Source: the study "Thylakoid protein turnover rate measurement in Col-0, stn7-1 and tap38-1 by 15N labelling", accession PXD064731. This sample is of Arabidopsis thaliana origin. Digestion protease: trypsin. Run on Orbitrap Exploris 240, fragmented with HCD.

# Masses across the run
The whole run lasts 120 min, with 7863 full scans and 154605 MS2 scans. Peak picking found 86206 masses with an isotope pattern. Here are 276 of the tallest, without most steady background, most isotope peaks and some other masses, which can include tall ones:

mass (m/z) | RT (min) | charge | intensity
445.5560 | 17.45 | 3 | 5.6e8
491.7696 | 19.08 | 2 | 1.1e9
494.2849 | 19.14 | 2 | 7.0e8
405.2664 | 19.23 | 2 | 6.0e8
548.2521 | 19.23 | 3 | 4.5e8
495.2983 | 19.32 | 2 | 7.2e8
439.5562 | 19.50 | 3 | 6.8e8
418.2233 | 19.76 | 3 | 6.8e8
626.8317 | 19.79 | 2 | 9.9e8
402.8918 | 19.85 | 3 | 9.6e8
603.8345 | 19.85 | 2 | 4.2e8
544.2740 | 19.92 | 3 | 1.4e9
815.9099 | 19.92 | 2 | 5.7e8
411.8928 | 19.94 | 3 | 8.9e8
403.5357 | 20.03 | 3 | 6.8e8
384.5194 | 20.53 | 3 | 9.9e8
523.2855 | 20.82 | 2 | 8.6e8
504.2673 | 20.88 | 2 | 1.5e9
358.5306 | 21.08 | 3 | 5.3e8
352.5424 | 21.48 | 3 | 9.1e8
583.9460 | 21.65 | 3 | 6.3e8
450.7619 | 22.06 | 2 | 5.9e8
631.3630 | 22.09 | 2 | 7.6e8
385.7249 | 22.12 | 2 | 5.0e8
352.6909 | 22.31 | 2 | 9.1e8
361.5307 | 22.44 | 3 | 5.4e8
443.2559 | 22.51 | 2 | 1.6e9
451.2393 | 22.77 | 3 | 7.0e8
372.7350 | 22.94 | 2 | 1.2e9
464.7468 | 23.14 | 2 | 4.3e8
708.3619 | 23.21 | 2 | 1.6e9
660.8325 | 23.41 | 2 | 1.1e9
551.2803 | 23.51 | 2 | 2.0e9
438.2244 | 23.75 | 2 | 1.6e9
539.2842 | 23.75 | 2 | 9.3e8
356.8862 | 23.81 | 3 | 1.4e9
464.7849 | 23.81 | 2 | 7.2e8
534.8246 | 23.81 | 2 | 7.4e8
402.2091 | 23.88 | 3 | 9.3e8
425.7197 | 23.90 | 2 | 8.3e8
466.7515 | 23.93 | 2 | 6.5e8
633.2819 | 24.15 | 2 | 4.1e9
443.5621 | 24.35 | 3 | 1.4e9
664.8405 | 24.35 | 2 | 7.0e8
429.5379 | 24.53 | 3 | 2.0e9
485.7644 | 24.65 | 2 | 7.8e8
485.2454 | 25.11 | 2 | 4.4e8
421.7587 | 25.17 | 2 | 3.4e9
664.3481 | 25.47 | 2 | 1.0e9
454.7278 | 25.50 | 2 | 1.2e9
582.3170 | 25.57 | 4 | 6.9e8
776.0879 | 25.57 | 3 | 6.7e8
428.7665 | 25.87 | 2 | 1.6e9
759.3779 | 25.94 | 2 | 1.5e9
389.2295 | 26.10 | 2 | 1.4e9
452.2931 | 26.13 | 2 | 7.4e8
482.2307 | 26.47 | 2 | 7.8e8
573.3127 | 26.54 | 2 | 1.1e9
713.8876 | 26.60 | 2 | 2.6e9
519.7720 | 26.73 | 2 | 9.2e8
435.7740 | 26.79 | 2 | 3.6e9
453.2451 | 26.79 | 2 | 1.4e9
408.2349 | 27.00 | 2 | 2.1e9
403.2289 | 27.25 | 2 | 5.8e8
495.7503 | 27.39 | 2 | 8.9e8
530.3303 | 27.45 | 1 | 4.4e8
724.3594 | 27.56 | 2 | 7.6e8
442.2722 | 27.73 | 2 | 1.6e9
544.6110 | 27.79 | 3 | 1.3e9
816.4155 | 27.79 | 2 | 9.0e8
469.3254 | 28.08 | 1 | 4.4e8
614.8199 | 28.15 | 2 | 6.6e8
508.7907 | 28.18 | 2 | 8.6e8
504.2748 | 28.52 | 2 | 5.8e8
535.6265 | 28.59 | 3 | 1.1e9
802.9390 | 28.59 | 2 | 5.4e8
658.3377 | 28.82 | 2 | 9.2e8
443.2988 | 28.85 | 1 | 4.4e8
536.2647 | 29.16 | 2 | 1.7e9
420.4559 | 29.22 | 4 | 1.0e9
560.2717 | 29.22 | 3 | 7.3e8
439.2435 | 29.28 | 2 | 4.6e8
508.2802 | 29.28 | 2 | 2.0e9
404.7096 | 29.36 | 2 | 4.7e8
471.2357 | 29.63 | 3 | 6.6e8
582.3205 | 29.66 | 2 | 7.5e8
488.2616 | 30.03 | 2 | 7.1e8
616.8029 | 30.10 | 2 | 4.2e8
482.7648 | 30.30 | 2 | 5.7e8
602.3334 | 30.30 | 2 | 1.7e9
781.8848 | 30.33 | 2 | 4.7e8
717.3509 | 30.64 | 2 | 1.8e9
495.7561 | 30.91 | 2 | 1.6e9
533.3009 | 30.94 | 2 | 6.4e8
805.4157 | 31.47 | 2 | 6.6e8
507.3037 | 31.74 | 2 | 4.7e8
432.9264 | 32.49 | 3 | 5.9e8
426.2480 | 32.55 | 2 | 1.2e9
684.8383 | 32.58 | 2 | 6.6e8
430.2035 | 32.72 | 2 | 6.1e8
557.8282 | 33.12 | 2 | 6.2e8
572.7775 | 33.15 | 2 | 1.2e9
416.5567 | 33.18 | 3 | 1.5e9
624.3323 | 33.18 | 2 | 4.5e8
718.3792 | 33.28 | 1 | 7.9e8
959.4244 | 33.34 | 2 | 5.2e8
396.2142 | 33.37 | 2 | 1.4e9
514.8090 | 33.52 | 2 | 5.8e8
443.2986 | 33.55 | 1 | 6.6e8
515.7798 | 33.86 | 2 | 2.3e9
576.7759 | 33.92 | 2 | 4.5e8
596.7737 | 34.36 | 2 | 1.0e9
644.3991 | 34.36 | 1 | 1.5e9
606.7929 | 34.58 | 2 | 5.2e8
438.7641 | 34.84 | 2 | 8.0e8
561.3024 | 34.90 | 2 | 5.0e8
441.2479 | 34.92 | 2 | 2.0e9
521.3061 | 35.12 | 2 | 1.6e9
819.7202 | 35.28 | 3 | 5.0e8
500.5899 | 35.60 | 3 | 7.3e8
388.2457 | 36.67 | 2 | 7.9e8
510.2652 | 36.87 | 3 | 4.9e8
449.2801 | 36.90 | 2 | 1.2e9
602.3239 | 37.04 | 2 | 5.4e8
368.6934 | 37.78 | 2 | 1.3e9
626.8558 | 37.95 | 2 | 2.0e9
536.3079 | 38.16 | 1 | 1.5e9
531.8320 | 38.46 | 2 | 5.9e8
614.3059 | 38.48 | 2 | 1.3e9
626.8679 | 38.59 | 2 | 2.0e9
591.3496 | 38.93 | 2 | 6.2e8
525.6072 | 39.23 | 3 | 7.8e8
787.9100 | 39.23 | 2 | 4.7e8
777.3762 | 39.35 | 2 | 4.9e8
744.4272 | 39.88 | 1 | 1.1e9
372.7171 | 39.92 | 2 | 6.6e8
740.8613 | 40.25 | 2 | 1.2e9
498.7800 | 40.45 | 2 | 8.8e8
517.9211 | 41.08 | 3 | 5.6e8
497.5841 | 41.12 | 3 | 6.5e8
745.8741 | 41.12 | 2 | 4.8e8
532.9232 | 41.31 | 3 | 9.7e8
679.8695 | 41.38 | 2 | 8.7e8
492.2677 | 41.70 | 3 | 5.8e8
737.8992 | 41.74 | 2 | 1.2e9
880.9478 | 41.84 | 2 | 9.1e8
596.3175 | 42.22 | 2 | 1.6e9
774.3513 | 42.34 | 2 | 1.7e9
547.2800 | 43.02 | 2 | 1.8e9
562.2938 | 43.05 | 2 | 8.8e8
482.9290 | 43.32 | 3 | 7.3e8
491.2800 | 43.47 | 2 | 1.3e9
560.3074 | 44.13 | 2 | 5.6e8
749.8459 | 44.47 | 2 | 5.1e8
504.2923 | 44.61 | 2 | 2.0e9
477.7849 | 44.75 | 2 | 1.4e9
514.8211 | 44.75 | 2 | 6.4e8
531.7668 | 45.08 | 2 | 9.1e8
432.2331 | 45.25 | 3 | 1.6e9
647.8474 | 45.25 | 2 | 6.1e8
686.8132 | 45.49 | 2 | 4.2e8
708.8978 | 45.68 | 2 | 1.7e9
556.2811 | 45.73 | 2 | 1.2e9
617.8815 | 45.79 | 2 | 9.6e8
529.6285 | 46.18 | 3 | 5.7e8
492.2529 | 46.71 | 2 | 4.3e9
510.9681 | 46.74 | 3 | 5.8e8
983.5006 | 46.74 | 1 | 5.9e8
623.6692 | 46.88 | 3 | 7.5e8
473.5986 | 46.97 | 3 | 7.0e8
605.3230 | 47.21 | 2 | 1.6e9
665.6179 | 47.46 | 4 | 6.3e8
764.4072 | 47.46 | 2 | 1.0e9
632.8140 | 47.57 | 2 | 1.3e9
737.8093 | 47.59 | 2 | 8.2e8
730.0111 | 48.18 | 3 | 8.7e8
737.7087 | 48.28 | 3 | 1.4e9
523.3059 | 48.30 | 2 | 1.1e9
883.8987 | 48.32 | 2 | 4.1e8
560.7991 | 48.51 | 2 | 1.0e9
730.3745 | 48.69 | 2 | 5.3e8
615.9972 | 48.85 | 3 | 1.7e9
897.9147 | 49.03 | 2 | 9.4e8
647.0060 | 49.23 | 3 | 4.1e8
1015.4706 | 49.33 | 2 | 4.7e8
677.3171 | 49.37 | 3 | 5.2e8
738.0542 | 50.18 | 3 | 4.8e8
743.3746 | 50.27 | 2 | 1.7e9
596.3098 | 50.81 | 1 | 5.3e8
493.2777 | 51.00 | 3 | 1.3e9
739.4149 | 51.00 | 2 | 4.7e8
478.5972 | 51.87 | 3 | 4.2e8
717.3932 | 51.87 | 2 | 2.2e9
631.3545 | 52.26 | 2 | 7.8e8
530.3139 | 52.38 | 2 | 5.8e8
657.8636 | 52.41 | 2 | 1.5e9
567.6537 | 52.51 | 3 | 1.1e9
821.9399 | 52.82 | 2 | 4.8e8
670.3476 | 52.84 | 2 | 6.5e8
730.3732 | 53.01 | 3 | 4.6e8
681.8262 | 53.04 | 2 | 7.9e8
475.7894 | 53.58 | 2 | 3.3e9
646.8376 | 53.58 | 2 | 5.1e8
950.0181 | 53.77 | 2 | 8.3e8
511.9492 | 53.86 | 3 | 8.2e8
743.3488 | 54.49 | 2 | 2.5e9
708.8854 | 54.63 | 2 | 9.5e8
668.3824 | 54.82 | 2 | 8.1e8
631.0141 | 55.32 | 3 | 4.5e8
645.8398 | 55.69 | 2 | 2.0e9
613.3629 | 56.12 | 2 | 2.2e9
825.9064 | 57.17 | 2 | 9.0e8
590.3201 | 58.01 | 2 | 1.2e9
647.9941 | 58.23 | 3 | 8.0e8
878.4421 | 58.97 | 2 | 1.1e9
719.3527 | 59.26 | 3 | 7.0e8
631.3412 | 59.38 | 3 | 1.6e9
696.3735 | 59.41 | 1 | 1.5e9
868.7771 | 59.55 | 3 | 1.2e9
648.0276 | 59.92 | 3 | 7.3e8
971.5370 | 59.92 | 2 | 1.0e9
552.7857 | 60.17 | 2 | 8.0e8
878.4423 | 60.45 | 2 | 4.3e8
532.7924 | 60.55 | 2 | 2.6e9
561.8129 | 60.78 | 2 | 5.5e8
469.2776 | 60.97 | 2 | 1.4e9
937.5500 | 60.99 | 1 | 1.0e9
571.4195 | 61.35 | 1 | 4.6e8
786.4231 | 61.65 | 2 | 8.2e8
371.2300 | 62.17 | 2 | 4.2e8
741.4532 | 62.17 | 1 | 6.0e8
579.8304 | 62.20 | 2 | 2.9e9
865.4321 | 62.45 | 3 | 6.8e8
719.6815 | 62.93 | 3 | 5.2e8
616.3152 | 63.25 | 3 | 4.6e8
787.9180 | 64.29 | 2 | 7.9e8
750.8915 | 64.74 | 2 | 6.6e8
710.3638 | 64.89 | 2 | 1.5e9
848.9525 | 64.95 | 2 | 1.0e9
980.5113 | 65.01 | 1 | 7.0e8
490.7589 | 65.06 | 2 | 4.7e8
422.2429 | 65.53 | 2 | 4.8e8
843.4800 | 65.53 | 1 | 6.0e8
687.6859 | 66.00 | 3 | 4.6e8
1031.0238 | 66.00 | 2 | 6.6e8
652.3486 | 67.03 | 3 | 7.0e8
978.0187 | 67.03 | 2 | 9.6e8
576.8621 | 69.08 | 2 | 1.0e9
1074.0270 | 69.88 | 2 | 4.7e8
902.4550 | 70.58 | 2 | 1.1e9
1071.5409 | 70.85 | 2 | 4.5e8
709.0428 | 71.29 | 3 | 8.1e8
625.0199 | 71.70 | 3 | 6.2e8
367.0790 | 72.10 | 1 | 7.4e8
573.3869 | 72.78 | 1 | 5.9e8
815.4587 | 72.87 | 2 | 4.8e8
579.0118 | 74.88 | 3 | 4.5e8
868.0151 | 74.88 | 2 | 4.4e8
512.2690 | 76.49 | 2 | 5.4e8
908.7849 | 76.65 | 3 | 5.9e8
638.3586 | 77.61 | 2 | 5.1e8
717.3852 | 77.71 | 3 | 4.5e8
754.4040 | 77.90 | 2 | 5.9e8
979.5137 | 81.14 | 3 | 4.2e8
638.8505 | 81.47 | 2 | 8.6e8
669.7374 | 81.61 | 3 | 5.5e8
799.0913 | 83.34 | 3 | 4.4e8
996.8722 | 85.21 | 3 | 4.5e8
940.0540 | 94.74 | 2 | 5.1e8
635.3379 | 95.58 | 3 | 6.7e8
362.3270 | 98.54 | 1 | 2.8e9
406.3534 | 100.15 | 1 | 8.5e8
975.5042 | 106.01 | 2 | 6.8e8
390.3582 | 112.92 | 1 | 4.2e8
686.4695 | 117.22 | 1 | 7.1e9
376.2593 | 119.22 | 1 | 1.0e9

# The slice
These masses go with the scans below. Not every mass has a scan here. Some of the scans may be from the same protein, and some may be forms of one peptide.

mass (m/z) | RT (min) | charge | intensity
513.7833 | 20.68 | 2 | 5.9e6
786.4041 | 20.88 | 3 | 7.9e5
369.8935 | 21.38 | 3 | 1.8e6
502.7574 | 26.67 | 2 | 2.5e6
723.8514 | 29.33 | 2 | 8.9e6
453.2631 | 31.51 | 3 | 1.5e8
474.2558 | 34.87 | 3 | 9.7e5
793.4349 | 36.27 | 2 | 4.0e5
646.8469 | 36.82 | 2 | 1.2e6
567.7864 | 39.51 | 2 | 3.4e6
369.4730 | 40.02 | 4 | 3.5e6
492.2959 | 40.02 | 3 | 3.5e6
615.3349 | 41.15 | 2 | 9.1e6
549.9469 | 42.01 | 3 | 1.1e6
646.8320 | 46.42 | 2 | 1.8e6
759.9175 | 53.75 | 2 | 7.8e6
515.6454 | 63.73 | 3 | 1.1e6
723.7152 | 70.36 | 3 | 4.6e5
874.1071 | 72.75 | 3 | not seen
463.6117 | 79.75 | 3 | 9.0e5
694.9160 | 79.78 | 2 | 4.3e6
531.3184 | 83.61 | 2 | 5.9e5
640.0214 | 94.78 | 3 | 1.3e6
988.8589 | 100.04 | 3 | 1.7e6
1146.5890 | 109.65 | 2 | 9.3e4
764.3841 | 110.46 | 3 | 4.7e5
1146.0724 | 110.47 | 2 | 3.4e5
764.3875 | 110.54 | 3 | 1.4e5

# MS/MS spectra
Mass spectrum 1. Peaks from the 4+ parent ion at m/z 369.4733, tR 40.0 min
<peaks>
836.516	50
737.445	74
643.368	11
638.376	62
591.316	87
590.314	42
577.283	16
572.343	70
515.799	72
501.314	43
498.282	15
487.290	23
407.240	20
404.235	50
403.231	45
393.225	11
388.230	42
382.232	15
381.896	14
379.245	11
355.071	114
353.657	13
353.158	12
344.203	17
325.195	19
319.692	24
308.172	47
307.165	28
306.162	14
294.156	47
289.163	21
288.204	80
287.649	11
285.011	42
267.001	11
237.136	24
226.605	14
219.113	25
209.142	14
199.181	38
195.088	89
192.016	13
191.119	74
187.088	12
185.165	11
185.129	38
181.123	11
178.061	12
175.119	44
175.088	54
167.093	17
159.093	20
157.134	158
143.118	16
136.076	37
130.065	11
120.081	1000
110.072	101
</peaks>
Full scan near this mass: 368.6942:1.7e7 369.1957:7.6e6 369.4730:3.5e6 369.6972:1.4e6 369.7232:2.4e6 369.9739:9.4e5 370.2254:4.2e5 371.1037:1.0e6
ID: FAIIGHVVHLVNR
Probability: 0.99
Assignments: 110.07 [immonium H], 120.08 [immonium F], 157.13 [int AI-CO], 167.09 [int GH-CO], 175.12 [y1], 185.13 [int AI], 191.12 [a2], 195.09 [int GH], 209.14 [int HV-CO], 219.11 [b2], 237.14 [int HV], 289.16 [y2], 294.16 [int GHV], 308.17 [int IGH], 319.69 [y5++], 325.20 [y8+++], 344.20 [y9+++], 381.90 [y10+++], 382.23 [y10+++ iso1], 388.23 [y3], 393.23 [int GHVV], 407.24 [int IGHV], 487.29 [y8++], 501.31 [y4], 515.80 [y9++], 572.34 [y10++], 638.38 [y5], 737.45 [y6], 836.52 [y7]

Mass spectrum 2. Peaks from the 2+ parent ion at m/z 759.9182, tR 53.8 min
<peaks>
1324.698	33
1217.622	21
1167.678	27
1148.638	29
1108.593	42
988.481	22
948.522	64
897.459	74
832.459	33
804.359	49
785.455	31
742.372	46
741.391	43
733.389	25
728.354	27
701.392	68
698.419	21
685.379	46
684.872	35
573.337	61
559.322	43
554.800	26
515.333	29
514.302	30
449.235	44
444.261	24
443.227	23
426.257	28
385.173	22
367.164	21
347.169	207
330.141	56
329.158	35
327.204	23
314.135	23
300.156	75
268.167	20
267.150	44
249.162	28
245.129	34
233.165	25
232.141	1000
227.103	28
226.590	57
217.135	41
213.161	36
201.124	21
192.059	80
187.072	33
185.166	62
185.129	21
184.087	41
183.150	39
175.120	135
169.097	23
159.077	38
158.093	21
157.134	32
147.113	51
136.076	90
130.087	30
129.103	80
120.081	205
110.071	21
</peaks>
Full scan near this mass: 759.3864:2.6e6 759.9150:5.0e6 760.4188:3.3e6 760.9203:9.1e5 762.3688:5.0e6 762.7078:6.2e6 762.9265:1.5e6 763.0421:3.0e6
ID: AIDASIYSPELIAR
Probability: 0.90
Assignments: 136.08 [immonium Y], 157.13 [a2], 158.09 [y1-NH3], 175.12 [y1], 185.13 [b2], 300.16 [b3], 698.42 [y6], 785.46 [y7], 948.52 [y8], 1148.64 [y10]

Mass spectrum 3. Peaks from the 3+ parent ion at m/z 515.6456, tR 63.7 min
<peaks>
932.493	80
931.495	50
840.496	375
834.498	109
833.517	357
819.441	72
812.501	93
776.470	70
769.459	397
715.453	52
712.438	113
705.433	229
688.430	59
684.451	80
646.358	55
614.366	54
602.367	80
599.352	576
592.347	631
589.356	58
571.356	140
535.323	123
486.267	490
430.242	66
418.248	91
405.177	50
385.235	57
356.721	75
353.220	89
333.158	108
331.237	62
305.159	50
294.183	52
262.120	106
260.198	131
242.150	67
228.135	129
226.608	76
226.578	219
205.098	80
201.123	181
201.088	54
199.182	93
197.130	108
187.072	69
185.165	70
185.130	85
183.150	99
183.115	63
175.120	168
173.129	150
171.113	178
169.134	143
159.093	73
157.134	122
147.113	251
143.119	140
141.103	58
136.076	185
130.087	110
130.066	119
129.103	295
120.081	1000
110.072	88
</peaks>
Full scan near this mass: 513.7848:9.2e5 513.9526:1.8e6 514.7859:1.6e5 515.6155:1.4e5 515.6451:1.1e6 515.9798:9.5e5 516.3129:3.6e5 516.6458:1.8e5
ID: RSLEILGALGGFALK
Probability: 0.99
Assignments: 120.08 [immonium F], 129.10 [y1-H2O], 130.09 [y1-NH3], 143.12 [int LG-CO], 147.11 [y1], 157.13 [int AL-CO], 171.11 [int LG], 173.13 [int SL-CO], 183.12 [int SL-H2O], 185.13 [int AL], 201.12 [int SL], 205.10 [int GF], 228.14 [int LGG], 242.15 [int LGA], 260.20 [y2], 262.12 [int GGF], 331.24 [y3], 333.16 [int GGFA], 353.22 [y7++], 356.72 [b6++], 385.24 [b7++], 486.27 [b4], 535.32 [y5], 571.36 [a5], 592.35 [y6], 599.35 [b5], 705.43 [y7], 712.44 [b6], 769.46 [b7], 776.47 [y8], 812.50 [a8], 840.50 [b8]

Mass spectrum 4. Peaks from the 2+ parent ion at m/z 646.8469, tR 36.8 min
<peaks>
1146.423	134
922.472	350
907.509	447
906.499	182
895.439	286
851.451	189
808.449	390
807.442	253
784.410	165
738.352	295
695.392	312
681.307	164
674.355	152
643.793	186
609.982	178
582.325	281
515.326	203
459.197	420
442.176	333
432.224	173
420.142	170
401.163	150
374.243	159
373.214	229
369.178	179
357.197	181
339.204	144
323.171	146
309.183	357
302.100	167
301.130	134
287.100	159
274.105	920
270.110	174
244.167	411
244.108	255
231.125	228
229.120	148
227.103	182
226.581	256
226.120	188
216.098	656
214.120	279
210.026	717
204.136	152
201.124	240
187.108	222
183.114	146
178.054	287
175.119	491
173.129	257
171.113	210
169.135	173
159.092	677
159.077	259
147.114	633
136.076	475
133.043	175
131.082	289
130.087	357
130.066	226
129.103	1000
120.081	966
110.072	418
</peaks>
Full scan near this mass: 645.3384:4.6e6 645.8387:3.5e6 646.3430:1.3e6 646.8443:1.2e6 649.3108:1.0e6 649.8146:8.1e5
ID: unknown

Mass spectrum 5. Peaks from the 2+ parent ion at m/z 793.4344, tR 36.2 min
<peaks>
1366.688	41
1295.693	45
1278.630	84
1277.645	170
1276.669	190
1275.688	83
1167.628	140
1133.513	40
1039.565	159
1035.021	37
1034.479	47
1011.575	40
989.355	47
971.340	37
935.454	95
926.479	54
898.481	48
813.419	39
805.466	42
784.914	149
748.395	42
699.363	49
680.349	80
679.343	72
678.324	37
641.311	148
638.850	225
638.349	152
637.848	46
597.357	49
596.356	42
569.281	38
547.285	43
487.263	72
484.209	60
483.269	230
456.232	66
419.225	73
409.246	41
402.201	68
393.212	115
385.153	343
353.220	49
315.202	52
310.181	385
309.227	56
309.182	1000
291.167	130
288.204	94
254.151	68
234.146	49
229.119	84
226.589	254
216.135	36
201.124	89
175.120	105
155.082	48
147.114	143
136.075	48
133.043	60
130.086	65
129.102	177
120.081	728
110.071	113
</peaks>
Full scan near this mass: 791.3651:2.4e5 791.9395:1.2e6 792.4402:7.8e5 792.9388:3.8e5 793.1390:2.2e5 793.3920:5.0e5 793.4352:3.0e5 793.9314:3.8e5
ID: WNRLENLLQQGSK
Probability: 0.99
Assignments: 129.10 [y1-H2O], 130.09 [y1-NH3], 147.11 [y1], 216.14 [y2-H2O], 234.15 [y2], 291.17 [y3], 402.20 [y4-NH3], 419.23 [y4], 547.29 [y5], 699.36 [b5], 784.91 [p-NH3++], 926.48 [b7], 1011.58 [a8], 1039.57 [b8], 1167.63 [b9], 1295.69 [b10]

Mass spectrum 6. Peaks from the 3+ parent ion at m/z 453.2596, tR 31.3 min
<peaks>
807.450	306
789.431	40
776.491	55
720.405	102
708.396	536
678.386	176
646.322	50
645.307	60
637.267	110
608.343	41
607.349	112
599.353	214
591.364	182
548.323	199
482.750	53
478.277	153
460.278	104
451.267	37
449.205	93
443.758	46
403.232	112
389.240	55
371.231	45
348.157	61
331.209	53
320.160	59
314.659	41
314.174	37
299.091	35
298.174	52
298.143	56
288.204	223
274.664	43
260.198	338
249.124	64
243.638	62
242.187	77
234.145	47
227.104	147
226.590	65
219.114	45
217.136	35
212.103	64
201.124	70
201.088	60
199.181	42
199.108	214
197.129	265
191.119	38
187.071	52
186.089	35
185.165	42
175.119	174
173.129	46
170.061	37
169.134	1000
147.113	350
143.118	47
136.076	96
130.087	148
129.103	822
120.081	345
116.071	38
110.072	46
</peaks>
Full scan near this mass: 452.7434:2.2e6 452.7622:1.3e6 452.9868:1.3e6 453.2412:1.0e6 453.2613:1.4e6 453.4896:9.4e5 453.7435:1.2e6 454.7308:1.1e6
ID: RLLTDPNPYLR
Probability: 0.90
Assignments: 136.08 [immonium Y], 175.12 [y1], 274.66 [y4++], 288.20 [y2], 451.27 [y3], 548.32 [y4], 599.35 [b5]

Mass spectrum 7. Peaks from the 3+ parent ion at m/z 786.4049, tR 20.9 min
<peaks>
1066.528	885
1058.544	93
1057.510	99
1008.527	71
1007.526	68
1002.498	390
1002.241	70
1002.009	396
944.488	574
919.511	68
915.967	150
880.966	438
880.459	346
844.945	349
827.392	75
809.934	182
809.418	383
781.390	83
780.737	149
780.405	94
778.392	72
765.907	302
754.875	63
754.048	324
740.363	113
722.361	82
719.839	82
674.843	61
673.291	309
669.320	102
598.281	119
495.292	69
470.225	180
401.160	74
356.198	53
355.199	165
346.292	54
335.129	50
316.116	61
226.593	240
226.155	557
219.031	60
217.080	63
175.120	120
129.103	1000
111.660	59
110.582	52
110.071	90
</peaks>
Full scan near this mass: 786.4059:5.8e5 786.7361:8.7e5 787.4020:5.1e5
ID: PKEDGAAASPSPSSRPASVVQYR
Probability: 0.90
Assignments: 175.12 [y1], 226.16 [b2], 355.20 [b3], 470.23 [b4], 598.28 [b6], 669.32 [b7], 719.84 [b15++], 722.36 [b8-H2O], 740.36 [b8], 754.05 [y22+++], 765.91 [y14++], 780.41 [p-H2O+++], 780.74 [p-NH3+++], 809.42 [y15++], 827.39 [b9], 844.95 [y16++], 880.46 [y17++], 880.97 [y17++ iso1], 915.97 [y18++], 919.51 [y8], 944.49 [y19++], 1002.01 [y20++], 1057.51 [y21-H2O++], 1066.53 [y21++]

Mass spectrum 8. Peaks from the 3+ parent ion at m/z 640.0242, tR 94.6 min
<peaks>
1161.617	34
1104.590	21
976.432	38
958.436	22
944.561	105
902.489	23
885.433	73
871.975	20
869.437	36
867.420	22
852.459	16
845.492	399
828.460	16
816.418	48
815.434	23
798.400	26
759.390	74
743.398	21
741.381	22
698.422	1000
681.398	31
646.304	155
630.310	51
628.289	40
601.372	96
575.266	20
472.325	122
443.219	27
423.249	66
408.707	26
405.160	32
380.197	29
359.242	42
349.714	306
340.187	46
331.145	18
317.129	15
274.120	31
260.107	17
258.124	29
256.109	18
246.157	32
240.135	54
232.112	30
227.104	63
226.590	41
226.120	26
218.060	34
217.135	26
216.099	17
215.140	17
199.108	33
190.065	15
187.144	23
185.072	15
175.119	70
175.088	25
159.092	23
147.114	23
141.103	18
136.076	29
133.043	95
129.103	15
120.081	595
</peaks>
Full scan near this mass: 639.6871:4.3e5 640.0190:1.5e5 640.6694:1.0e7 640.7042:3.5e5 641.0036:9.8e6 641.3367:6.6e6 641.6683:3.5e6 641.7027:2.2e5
ID: ALGRAIDASIYSPELIAR picked at isotope +2
Probability: 0.80
Assignments: 136.08 [immonium Y], 175.12 [y1], 246.16 [y2], 340.19 [int PEL], 349.71 [y6++], 359.24 [y3], 472.33 [y4], 601.37 [y5], 681.40 [y6-NH3], 698.42 [y6]

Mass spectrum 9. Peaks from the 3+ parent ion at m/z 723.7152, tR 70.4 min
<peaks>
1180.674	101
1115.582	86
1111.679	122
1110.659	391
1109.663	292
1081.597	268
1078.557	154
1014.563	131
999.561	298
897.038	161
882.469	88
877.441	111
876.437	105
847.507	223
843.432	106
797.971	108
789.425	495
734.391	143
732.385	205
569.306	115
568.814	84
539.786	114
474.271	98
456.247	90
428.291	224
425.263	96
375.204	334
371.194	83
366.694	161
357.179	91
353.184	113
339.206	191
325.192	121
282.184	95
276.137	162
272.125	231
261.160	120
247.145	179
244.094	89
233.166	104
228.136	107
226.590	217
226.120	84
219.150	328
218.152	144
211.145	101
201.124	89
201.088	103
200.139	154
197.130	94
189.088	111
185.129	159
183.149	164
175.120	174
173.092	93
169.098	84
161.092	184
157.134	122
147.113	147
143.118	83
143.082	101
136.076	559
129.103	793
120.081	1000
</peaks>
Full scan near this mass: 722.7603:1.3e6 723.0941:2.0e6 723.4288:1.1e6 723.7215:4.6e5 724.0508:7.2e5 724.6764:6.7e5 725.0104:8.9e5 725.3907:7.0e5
ID: EAAVISMGTEVSDLDLLHIR
Probability: 0.90
Assignments: 173.09 [a2], 175.12 [y1], 201.09 [b2], 272.13 [b3], 353.18 [b4-H2O], 371.19 [b4], 425.26 [y3], 734.39 [y13++], 843.43 [y15++], 1081.60 [y9], 1180.67 [y10]
Looks chimeric with: VFQVVGDALKPALDTALPIAK (3+, m/z 722.76): 147.11 [y1], 218.15 [y2], 247.15 [b2], 375.20 [b3], 428.29 [y4], 474.27 [b4], 1109.66 [y11]

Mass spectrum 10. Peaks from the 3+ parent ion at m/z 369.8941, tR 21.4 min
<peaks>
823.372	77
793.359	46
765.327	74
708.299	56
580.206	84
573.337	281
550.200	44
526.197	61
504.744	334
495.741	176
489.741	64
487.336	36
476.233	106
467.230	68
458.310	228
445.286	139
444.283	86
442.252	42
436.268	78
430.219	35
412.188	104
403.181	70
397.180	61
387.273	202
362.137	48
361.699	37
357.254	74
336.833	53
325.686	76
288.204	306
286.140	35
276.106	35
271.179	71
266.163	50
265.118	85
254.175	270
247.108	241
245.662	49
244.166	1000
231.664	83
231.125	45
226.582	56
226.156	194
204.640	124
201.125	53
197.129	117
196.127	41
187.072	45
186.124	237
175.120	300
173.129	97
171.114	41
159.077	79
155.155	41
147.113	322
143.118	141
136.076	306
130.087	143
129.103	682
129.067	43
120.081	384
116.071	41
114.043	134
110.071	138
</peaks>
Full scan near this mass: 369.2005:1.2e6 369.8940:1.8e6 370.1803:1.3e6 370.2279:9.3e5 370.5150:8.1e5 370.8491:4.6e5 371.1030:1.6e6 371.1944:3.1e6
ID: KHGLVDAVIR
Probability: 0.99
Assignments: 110.07 [immonium H], 175.12 [y1], 266.16 [b2], 271.18 [y2-NH3], 288.20 [y2], 325.69 [b6++], 387.27 [y3], 436.27 [b4], 458.31 [y4], 573.34 [y5]

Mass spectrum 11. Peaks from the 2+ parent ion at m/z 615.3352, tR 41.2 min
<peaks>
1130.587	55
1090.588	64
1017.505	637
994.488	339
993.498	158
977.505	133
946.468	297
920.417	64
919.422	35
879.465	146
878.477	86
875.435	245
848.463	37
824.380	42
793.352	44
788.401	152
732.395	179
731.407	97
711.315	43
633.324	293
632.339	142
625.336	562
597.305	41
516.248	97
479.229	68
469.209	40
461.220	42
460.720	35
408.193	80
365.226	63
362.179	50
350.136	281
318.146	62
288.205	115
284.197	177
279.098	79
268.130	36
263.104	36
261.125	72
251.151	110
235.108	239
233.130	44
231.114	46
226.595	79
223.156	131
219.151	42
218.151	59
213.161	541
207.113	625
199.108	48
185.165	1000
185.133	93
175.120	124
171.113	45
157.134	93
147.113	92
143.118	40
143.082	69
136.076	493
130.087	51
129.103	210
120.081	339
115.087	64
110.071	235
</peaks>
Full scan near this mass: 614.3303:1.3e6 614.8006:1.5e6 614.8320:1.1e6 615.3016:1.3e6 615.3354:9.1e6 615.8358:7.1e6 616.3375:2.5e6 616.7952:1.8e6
ID: VLAASYPYFAK
Probability: 0.99
Assignments: 115.09 [int AA-CO], 120.08 [immonium F], 129.10 [y1-H2O], 130.09 [y1-NH3], 136.08 [immonium Y], 143.08 [int AA], 147.11 [y1], 185.17 [a2], 213.16 [b2], 218.15 [y2], 233.13 [int YP-CO], 261.13 [int YP], 284.20 [b3], 408.19 [int PYF], 479.23 [int PYFA], 625.34 [y5], 788.40 [y6], 875.44 [y7], 946.47 [y8], 1017.51 [y9], 1130.59 [y10]
Looks chimeric with: AYDFVSQEIR (2+, m/z 614.31): 175.12 [y1], 235.11 [b2], 288.21 [y2], 350.14 [b3], 632.34 [y5], 731.41 [y6], 878.48 [y7], 993.50 [y8]

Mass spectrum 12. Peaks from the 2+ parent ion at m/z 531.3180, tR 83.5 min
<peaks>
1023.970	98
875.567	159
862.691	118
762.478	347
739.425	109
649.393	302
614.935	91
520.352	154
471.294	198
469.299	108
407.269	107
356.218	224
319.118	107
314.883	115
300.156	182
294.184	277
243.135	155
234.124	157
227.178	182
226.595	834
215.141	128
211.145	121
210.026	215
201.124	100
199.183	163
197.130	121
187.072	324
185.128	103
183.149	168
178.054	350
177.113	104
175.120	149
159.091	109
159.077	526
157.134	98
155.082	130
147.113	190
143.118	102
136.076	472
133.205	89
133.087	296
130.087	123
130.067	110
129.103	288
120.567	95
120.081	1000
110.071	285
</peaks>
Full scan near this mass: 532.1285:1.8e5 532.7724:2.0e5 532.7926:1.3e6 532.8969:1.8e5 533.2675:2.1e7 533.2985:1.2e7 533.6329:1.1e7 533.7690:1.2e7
ID: DALIELLFK
Probability: 0.99
Assignments: 120.08 [immonium F], 129.10 [y1-H2O], 130.09 [y1-NH3], 147.11 [y1], 159.08 [a2], 187.07 [b2], 294.18 [y2], 300.16 [b3], 356.22 [int LIE], 407.27 [y3], 520.35 [y4], 649.39 [y5], 762.48 [y6], 875.57 [y7]

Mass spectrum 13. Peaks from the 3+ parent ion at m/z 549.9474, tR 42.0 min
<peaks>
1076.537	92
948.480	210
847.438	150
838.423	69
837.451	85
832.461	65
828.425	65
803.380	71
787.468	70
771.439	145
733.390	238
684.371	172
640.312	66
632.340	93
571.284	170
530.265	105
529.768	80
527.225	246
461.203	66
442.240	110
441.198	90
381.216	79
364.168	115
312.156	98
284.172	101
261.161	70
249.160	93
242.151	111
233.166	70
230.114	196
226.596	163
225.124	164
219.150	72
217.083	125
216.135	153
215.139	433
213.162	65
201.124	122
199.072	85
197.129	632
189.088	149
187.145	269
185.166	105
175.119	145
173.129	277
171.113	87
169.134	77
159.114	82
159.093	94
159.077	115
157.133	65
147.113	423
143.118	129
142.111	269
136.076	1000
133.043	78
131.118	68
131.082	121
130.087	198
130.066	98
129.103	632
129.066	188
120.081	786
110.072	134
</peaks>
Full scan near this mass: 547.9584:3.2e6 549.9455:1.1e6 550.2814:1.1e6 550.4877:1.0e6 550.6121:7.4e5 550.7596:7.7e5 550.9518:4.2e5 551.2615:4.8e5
ID: EIDTLQTYLEGTHK
Probability: 0.99
Assignments: 110.07 [immonium H], 129.10 [y1-H2O], 130.09 [y1-NH3], 136.08 [immonium Y], 147.11 [y1], 215.14 [a2], 225.12 [b2-H2O], 284.17 [y2], 441.20 [b4-H2O], 442.24 [y4], 529.77 [y9-H2O++], 530.27 [y9-NH3++], 571.28 [y5], 684.37 [y6], 847.44 [y7], 948.48 [y8], 1076.54 [y9]

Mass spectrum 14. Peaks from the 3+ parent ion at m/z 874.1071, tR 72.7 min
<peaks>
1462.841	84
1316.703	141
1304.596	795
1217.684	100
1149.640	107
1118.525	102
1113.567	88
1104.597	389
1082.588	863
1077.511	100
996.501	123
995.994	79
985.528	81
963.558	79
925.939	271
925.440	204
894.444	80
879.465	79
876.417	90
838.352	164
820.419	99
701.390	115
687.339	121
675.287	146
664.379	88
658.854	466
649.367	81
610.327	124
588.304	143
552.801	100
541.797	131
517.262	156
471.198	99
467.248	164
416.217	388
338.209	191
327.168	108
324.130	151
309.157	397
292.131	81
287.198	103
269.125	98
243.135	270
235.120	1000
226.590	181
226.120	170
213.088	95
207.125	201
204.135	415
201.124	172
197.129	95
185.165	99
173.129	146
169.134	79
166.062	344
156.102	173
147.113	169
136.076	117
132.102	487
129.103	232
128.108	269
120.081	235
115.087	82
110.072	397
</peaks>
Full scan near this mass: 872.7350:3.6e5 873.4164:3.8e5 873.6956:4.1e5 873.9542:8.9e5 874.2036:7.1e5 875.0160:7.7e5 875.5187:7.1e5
ID: [Gln->pyro-Glu]-QLLEYGFFHADPHPGNLLATPDGK
Probability: 0.99
Assignments: 110.07 [immonium H], 120.08 [immonium F], 129.10 [y1-H2O], 136.08 [immonium Y], 147.11 [y1], 197.13 [a2], 204.14 [y2], 207.13 [int PH-CO], 213.09 [int DP], 235.12 [int PH], 243.14 [int LE], 269.13 [int PGN], 324.13 [int HAD], 338.21 [b3], 416.22 [y4], 467.25 [b4], 471.20 [int FHAD], 517.26 [y5], 541.80 [y11++], 588.30 [y6], 610.33 [y12++], 658.85 [y13++], 687.34 [b6], 701.39 [y7], 820.42 [y16++], 985.53 [y10], 995.99 [y19++], 996.50 [y19++ iso1], 1077.51 [y20++], 1082.59 [y11], 1118.53 [b9], 1304.60 [b11], 1316.70 [y13]

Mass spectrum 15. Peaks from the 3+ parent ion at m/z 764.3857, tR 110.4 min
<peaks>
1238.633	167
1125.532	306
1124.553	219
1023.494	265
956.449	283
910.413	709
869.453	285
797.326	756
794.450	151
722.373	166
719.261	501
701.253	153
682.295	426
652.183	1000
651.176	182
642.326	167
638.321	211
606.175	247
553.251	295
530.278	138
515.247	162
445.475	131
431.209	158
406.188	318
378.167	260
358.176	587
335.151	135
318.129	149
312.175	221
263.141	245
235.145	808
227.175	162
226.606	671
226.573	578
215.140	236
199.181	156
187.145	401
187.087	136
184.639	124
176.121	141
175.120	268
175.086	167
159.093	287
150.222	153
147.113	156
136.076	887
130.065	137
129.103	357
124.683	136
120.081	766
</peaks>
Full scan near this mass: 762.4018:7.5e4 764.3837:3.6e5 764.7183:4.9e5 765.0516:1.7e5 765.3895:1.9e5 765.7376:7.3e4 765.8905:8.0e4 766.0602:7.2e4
ID: YVDFITTDVLTLIDEFAC[Carbamidomethyl]R
Probability: 0.99
Assignments: 120.08 [immonium F], 136.08 [immonium Y], 175.12 [y1], 187.15 [int IT-CO], 199.18 [int LI-CO], 215.14 [int IT], 227.18 [int LI], 235.15 [a2], 263.14 [b2], 318.13 [int TTD], 335.15 [y2], 378.17 [b3], 406.19 [y3], 553.25 [y4], 638.32 [b5], 682.30 [y5], 797.33 [y6], 910.41 [y7], 1023.49 [y8], 1124.55 [y9]

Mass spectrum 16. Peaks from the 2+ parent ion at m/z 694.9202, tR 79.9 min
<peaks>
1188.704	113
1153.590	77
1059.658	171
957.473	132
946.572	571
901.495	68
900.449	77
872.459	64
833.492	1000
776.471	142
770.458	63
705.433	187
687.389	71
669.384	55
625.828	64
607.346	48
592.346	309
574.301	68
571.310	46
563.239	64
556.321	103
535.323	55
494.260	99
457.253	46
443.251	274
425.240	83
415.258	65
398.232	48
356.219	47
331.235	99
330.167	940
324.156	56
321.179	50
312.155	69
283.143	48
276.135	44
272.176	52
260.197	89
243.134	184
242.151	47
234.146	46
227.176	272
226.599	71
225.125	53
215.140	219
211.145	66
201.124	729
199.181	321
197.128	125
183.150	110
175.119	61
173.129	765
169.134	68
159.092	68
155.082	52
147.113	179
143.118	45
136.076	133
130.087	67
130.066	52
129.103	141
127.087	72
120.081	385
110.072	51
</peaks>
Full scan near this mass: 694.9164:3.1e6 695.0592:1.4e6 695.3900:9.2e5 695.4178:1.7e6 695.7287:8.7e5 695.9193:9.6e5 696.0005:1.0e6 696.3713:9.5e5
Compared with scan 3, this peptide measures about 156.09 Da lighter. Recurring here: scan 3's y1, y2, y3, y5, y6, y7 and y8.
ID: SLEILGALGGFALK
Probability: 0.90
Assignments: 120.08 [immonium F], 129.10 [y1-H2O], 130.09 [y1-NH3], 147.11 [y1], 173.13 [a2], 201.12 [b2], 215.14 [int LE-CO], 225.13 [int LE-H2O], 242.15 [int LGA], 243.13 [int LE], 260.20 [y2], 276.14 [int GFA], 312.16 [b3-H2O], 330.17 [b3], 331.24 [y3], 356.22 [int LEI], 415.26 [a4], 425.24 [b4-H2O], 443.25 [b4], 535.32 [y5], 592.35 [y6], 705.43 [y7], 776.47 [y8], 833.49 [y9], 946.57 [y10], 1059.66 [y11], 1188.70 [y12]
Looks chimeric with: IIIPPELGPPVGPSTFFSSK (3+, m/z 695.06): 227.18 [b2], 234.15 [y2], 321.18 [y3], 900.45 [y8], 957.47 [y9], 1153.59 [y11]

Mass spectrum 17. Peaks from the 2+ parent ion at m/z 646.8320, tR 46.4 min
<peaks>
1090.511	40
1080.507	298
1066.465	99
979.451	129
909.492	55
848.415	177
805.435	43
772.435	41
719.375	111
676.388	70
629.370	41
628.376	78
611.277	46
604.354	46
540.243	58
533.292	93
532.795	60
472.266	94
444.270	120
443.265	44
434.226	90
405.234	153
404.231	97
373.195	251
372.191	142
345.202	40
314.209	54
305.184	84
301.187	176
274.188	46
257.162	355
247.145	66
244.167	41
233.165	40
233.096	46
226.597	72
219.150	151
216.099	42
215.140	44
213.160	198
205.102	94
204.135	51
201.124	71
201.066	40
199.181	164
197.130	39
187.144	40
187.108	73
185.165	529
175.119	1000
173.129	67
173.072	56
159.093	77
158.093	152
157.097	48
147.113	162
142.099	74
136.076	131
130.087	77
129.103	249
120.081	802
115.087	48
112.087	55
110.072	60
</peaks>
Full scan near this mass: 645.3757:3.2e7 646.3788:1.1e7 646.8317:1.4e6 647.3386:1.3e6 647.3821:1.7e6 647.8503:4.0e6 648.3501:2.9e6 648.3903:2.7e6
ID: VLTMEWVEGTK
Probability: 0.99
Assignments: 129.10 [y1-H2O], 130.09 [y1-NH3], 147.11 [y1], 159.09 [immonium W], 185.17 [a2], 213.16 [b2], 305.18 [y3], 314.21 [b3], 434.23 [y4], 533.29 [y5], 719.38 [y6], 848.42 [y7], 979.45 [y8], 1080.51 [y9]

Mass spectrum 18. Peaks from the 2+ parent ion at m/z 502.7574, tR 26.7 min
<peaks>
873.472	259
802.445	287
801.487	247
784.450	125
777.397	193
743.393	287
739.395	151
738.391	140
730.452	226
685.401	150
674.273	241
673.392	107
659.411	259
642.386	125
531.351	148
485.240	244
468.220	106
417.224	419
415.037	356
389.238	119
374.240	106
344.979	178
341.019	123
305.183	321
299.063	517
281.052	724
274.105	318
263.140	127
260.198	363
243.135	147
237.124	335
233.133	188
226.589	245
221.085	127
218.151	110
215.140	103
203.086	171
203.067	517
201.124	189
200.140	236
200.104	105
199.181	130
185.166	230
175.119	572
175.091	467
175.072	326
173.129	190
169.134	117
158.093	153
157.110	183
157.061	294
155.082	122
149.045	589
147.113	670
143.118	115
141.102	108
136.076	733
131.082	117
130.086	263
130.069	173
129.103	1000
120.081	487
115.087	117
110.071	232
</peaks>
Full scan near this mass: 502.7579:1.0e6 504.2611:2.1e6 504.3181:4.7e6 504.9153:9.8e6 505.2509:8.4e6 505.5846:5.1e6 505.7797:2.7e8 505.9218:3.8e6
ID: MAEADLNIK
Probability: 0.99
Assignments: 129.10 [y1-H2O], 130.09 [y1-NH3], 147.11 [y1], 175.09 [a2], 203.09 [b2], 260.20 [y2], 374.24 [y3], 673.39 [y6], 802.45 [y7], 873.47 [y8]

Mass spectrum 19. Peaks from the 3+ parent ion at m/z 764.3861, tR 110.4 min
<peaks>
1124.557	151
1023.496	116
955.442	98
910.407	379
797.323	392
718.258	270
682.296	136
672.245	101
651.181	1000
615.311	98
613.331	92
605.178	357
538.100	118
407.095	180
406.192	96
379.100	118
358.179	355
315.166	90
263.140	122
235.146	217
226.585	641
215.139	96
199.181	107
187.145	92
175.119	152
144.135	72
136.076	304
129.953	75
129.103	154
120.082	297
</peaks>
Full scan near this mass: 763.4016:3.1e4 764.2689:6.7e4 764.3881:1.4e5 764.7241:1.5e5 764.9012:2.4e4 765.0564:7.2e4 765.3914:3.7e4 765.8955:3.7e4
The same precursor as scan 15 and at about the same time. Shared peaks include that scan's b2, y1, y3, y5, y6, y7, y8 and y9.
ID: YVDFITTDVLTLIDEFAC[Carbamidomethyl]R
Probability: 0.99
Assignments: 120.08 [immonium F], 136.08 [immonium Y], 175.12 [y1], 235.15 [a2], 263.14 [b2], 406.19 [y3], 682.30 [y5], 797.32 [y6], 910.41 [y7], 955.44 [b8], 1023.50 [y8], 1124.56 [y9]

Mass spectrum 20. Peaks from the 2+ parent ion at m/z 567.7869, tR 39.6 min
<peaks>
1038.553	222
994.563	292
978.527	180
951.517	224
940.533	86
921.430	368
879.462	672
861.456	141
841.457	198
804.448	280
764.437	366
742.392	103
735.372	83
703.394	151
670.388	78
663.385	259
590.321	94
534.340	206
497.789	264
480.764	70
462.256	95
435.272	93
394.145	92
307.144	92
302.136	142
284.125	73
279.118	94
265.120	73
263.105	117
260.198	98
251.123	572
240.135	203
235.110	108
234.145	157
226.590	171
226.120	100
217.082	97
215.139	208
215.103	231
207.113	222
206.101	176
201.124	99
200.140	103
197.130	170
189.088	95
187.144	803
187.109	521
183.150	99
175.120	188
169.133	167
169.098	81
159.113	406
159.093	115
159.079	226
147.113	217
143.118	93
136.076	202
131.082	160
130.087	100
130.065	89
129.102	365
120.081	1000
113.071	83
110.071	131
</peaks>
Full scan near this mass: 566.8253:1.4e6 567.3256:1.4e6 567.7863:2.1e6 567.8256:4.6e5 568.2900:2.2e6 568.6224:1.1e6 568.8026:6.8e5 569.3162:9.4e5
ID: TLGEWAGLC[Carbamidomethyl]K
Probability: 0.90
Assignments: 129.10 [y1-H2O], 130.09 [y1-NH3], 147.11 [y1], 159.09 [immonium W], 187.14 [a2], 197.13 [b2-H2O], 215.14 [b2], 307.14 [y2]

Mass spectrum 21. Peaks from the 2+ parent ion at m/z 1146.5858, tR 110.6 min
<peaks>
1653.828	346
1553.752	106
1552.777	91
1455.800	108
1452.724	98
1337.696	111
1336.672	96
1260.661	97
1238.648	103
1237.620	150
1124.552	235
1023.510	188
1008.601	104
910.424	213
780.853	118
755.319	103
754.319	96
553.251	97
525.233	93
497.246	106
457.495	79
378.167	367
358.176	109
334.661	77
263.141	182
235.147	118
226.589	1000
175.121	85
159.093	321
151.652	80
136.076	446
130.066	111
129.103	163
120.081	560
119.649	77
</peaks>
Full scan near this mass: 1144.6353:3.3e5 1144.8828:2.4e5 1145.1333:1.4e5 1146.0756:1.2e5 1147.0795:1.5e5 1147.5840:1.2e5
ID: YVDFITTDVLTLIDEFAC[Carbamidomethyl]R picked at isotope +1
Probability: 0.90
Assignments: 120.08 [immonium F], 136.08 [immonium Y], 175.12 [y1], 235.15 [a2], 263.14 [b2], 378.17 [b3], 497.25 [a4], 525.23 [b4], 553.25 [y4], 910.42 [y7], 1023.51 [y8], 1124.55 [y9], 1237.62 [y10], 1336.67 [y11], 1552.78 [y13], 1653.83 [y14]

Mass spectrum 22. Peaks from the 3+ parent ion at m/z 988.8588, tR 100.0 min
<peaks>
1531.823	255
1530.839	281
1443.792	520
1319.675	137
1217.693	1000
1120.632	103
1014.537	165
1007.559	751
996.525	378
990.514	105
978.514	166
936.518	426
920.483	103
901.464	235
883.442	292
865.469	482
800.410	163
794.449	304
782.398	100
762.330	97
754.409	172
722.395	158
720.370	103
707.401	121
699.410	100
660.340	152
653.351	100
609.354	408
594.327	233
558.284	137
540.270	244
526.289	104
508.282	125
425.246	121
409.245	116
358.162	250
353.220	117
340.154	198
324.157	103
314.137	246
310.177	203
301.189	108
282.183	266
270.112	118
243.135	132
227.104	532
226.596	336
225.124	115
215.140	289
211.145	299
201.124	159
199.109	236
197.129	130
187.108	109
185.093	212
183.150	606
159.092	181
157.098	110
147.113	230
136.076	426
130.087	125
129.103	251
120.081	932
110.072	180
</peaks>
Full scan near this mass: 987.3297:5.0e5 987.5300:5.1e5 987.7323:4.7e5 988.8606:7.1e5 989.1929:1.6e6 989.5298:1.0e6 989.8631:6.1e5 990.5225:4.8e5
ID: ELDLSLETIFSSVSPEPIAAASLGQVYK
Probability: 0.99
Assignments: 120.08 [immonium F], 129.10 [y1-H2O], 130.09 [y1-NH3], 136.08 [immonium Y], 147.11 [y1], 157.10 [int SP-CO], 183.15 [int PI-CO], 185.09 [int SP], 187.11 [int SV], 199.11 [int PE-CO], 201.12 [int LS], 211.15 [int PI], 215.14 [a2], 225.12 [b2-H2O], 227.10 [int PE], 243.14 [b2], 282.18 [int PIA], 310.18 [y2], 314.14 [int SPE], 324.16 [int PEP], 340.15 [b3-H2O], 353.22 [int PIAA], 358.16 [b3], 409.25 [y3], 508.28 [int PEPIA], 540.27 [b5-H2O], 558.28 [b5], 594.33 [y5], 609.35 [y12++], 653.35 [b6-H2O], 707.40 [y6], 722.40 [y14++], 782.40 [b7-H2O], 794.45 [y7], 800.41 [b7], 865.47 [y8], 883.44 [b8-H2O], 901.46 [b8], 936.52 [y9], 990.51 [y10-NH3], 996.53 [b9-H2O], 1007.56 [y10], 1014.54 [b9], 1120.63 [y11], 1217.69 [y12], 1443.79 [y14], 1530.84 [y15]

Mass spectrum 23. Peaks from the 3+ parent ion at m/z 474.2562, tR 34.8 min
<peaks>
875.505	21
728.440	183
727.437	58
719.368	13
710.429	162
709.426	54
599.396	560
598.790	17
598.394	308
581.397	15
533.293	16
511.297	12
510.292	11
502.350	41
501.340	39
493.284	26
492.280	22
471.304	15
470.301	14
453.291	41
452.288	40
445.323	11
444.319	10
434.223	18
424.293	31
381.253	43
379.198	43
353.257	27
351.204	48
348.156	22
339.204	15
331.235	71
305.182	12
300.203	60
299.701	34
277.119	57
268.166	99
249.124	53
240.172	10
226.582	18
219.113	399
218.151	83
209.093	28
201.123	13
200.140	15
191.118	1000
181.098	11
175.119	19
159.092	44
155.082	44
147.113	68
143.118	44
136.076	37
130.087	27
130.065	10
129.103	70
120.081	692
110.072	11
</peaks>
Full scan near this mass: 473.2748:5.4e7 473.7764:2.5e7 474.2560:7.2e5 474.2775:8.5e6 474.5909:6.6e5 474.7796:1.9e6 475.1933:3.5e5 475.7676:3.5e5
Compared with scan 17, the neutral mass is about 128.10 Da heavier. Recurring here: scan 17's y1, y3, y4, y5 and y6.
ID: KVLTMEWVEGTK
Probability: 0.90
Assignments: 129.10 [y1-H2O], 130.09 [y1-NH3], 147.11 [y1], 159.09 [immonium W], 305.18 [y3], 424.29 [b4-H2O], 434.22 [y4], 533.29 [y5], 719.37 [y6]
Looks chimeric with: AFEPGLLAK (2+, m/z 473.27): 218.15 [y2], 219.11 [b2], 331.24 [y3], 348.16 [b3], 444.32 [y4], 501.34 [y5], 598.39 [y6], 727.44 [y7]

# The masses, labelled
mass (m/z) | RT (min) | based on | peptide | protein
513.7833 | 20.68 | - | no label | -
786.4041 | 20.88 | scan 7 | PKEDGAAASPSPSSRPASVVQYR | ABC1K3
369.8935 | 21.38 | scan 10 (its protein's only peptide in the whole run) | KHGLVDAVIR | F17J6.9 (rests on one peptide)
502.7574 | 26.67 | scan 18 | MAEADLNIK | MIC60
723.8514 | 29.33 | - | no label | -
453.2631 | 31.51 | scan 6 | RLLTDPNPYLR | ABC1K3
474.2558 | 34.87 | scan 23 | KVLTMEWVEGTK | ABC1K3
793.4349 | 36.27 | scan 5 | WNRLENLLQQGSK | ABC1K3
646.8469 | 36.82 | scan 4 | no label | -
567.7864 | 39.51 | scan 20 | TLGEWAGLC[Carbamidomethyl]K | RPS12A (or a close relative)
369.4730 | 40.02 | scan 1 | FAIIGHVVHLVNR | ABC1K3
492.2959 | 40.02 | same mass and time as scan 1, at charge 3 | FAIIGHVVHLVNR | ABC1K3
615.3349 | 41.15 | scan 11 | VLAASYPYFAK | ABC1K3
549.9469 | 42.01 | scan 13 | EIDTLQTYLEGTHK | MIC60
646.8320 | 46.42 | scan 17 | VLTMEWVEGTK | ABC1K3
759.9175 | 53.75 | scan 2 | AIDASIYSPELIAR | ABC1K3
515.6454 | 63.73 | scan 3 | RSLEILGALGGFALK | ABC1K3
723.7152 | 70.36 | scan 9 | EAAVISMGTEVSDLDLLHIR | NOP5-1
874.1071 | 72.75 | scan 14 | [Gln->pyro-Glu]-QLLEYGFFHADPHPGNLLATPDGK | ABC1K3
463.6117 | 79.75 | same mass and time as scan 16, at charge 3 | SLEILGALGGFALK | ABC1K3
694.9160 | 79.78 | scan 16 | SLEILGALGGFALK | ABC1K3
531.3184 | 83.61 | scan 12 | DALIELLFK | ABC1K3
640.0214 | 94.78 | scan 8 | ALGRAIDASIYSPELIAR picked at isotope +2 (uncertain) | ABC1K3, if the peptide is right
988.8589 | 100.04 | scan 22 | ELDLSLETIFSSVSPEPIAAASLGQVYK | ABC1K3
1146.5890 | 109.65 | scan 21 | YVDFITTDVLTLIDEFAC[Carbamidomethyl]R picked at isotope +1 | ABC1K3
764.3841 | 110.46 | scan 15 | YVDFITTDVLTLIDEFAC[Carbamidomethyl]R | ABC1K3
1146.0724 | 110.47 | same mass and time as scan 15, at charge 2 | YVDFITTDVLTLIDEFAC[Carbamidomethyl]R | ABC1K3
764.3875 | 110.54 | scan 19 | YVDFITTDVLTLIDEFAC[Carbamidomethyl]R | ABC1K3

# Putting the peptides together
- Scans 1, 2, 3, 5, 6, 7, 11, 12, 14, 15, 16, 17, 19, 21, 22 and 23: 14 peptides of Protein ACTIVITY OF BC1 COMPLEX KINASE 3, chloroplastic (ABC1K3, Q9MA15). These scans cover residues 50-72, 90-103, 115-129, 205-232, 272-290, 330-341, 369-392, 410-422, 512-542 and 548-560 of its 711 residues. Scan 8 may belong here too.
- Scans 13 and 18: 2 peptides of MICOS complex subunit MIC60, mitochondrial (MIC60, Q9ASV5). These scans cover residues 447-455 and 497-510 of its 650 residues.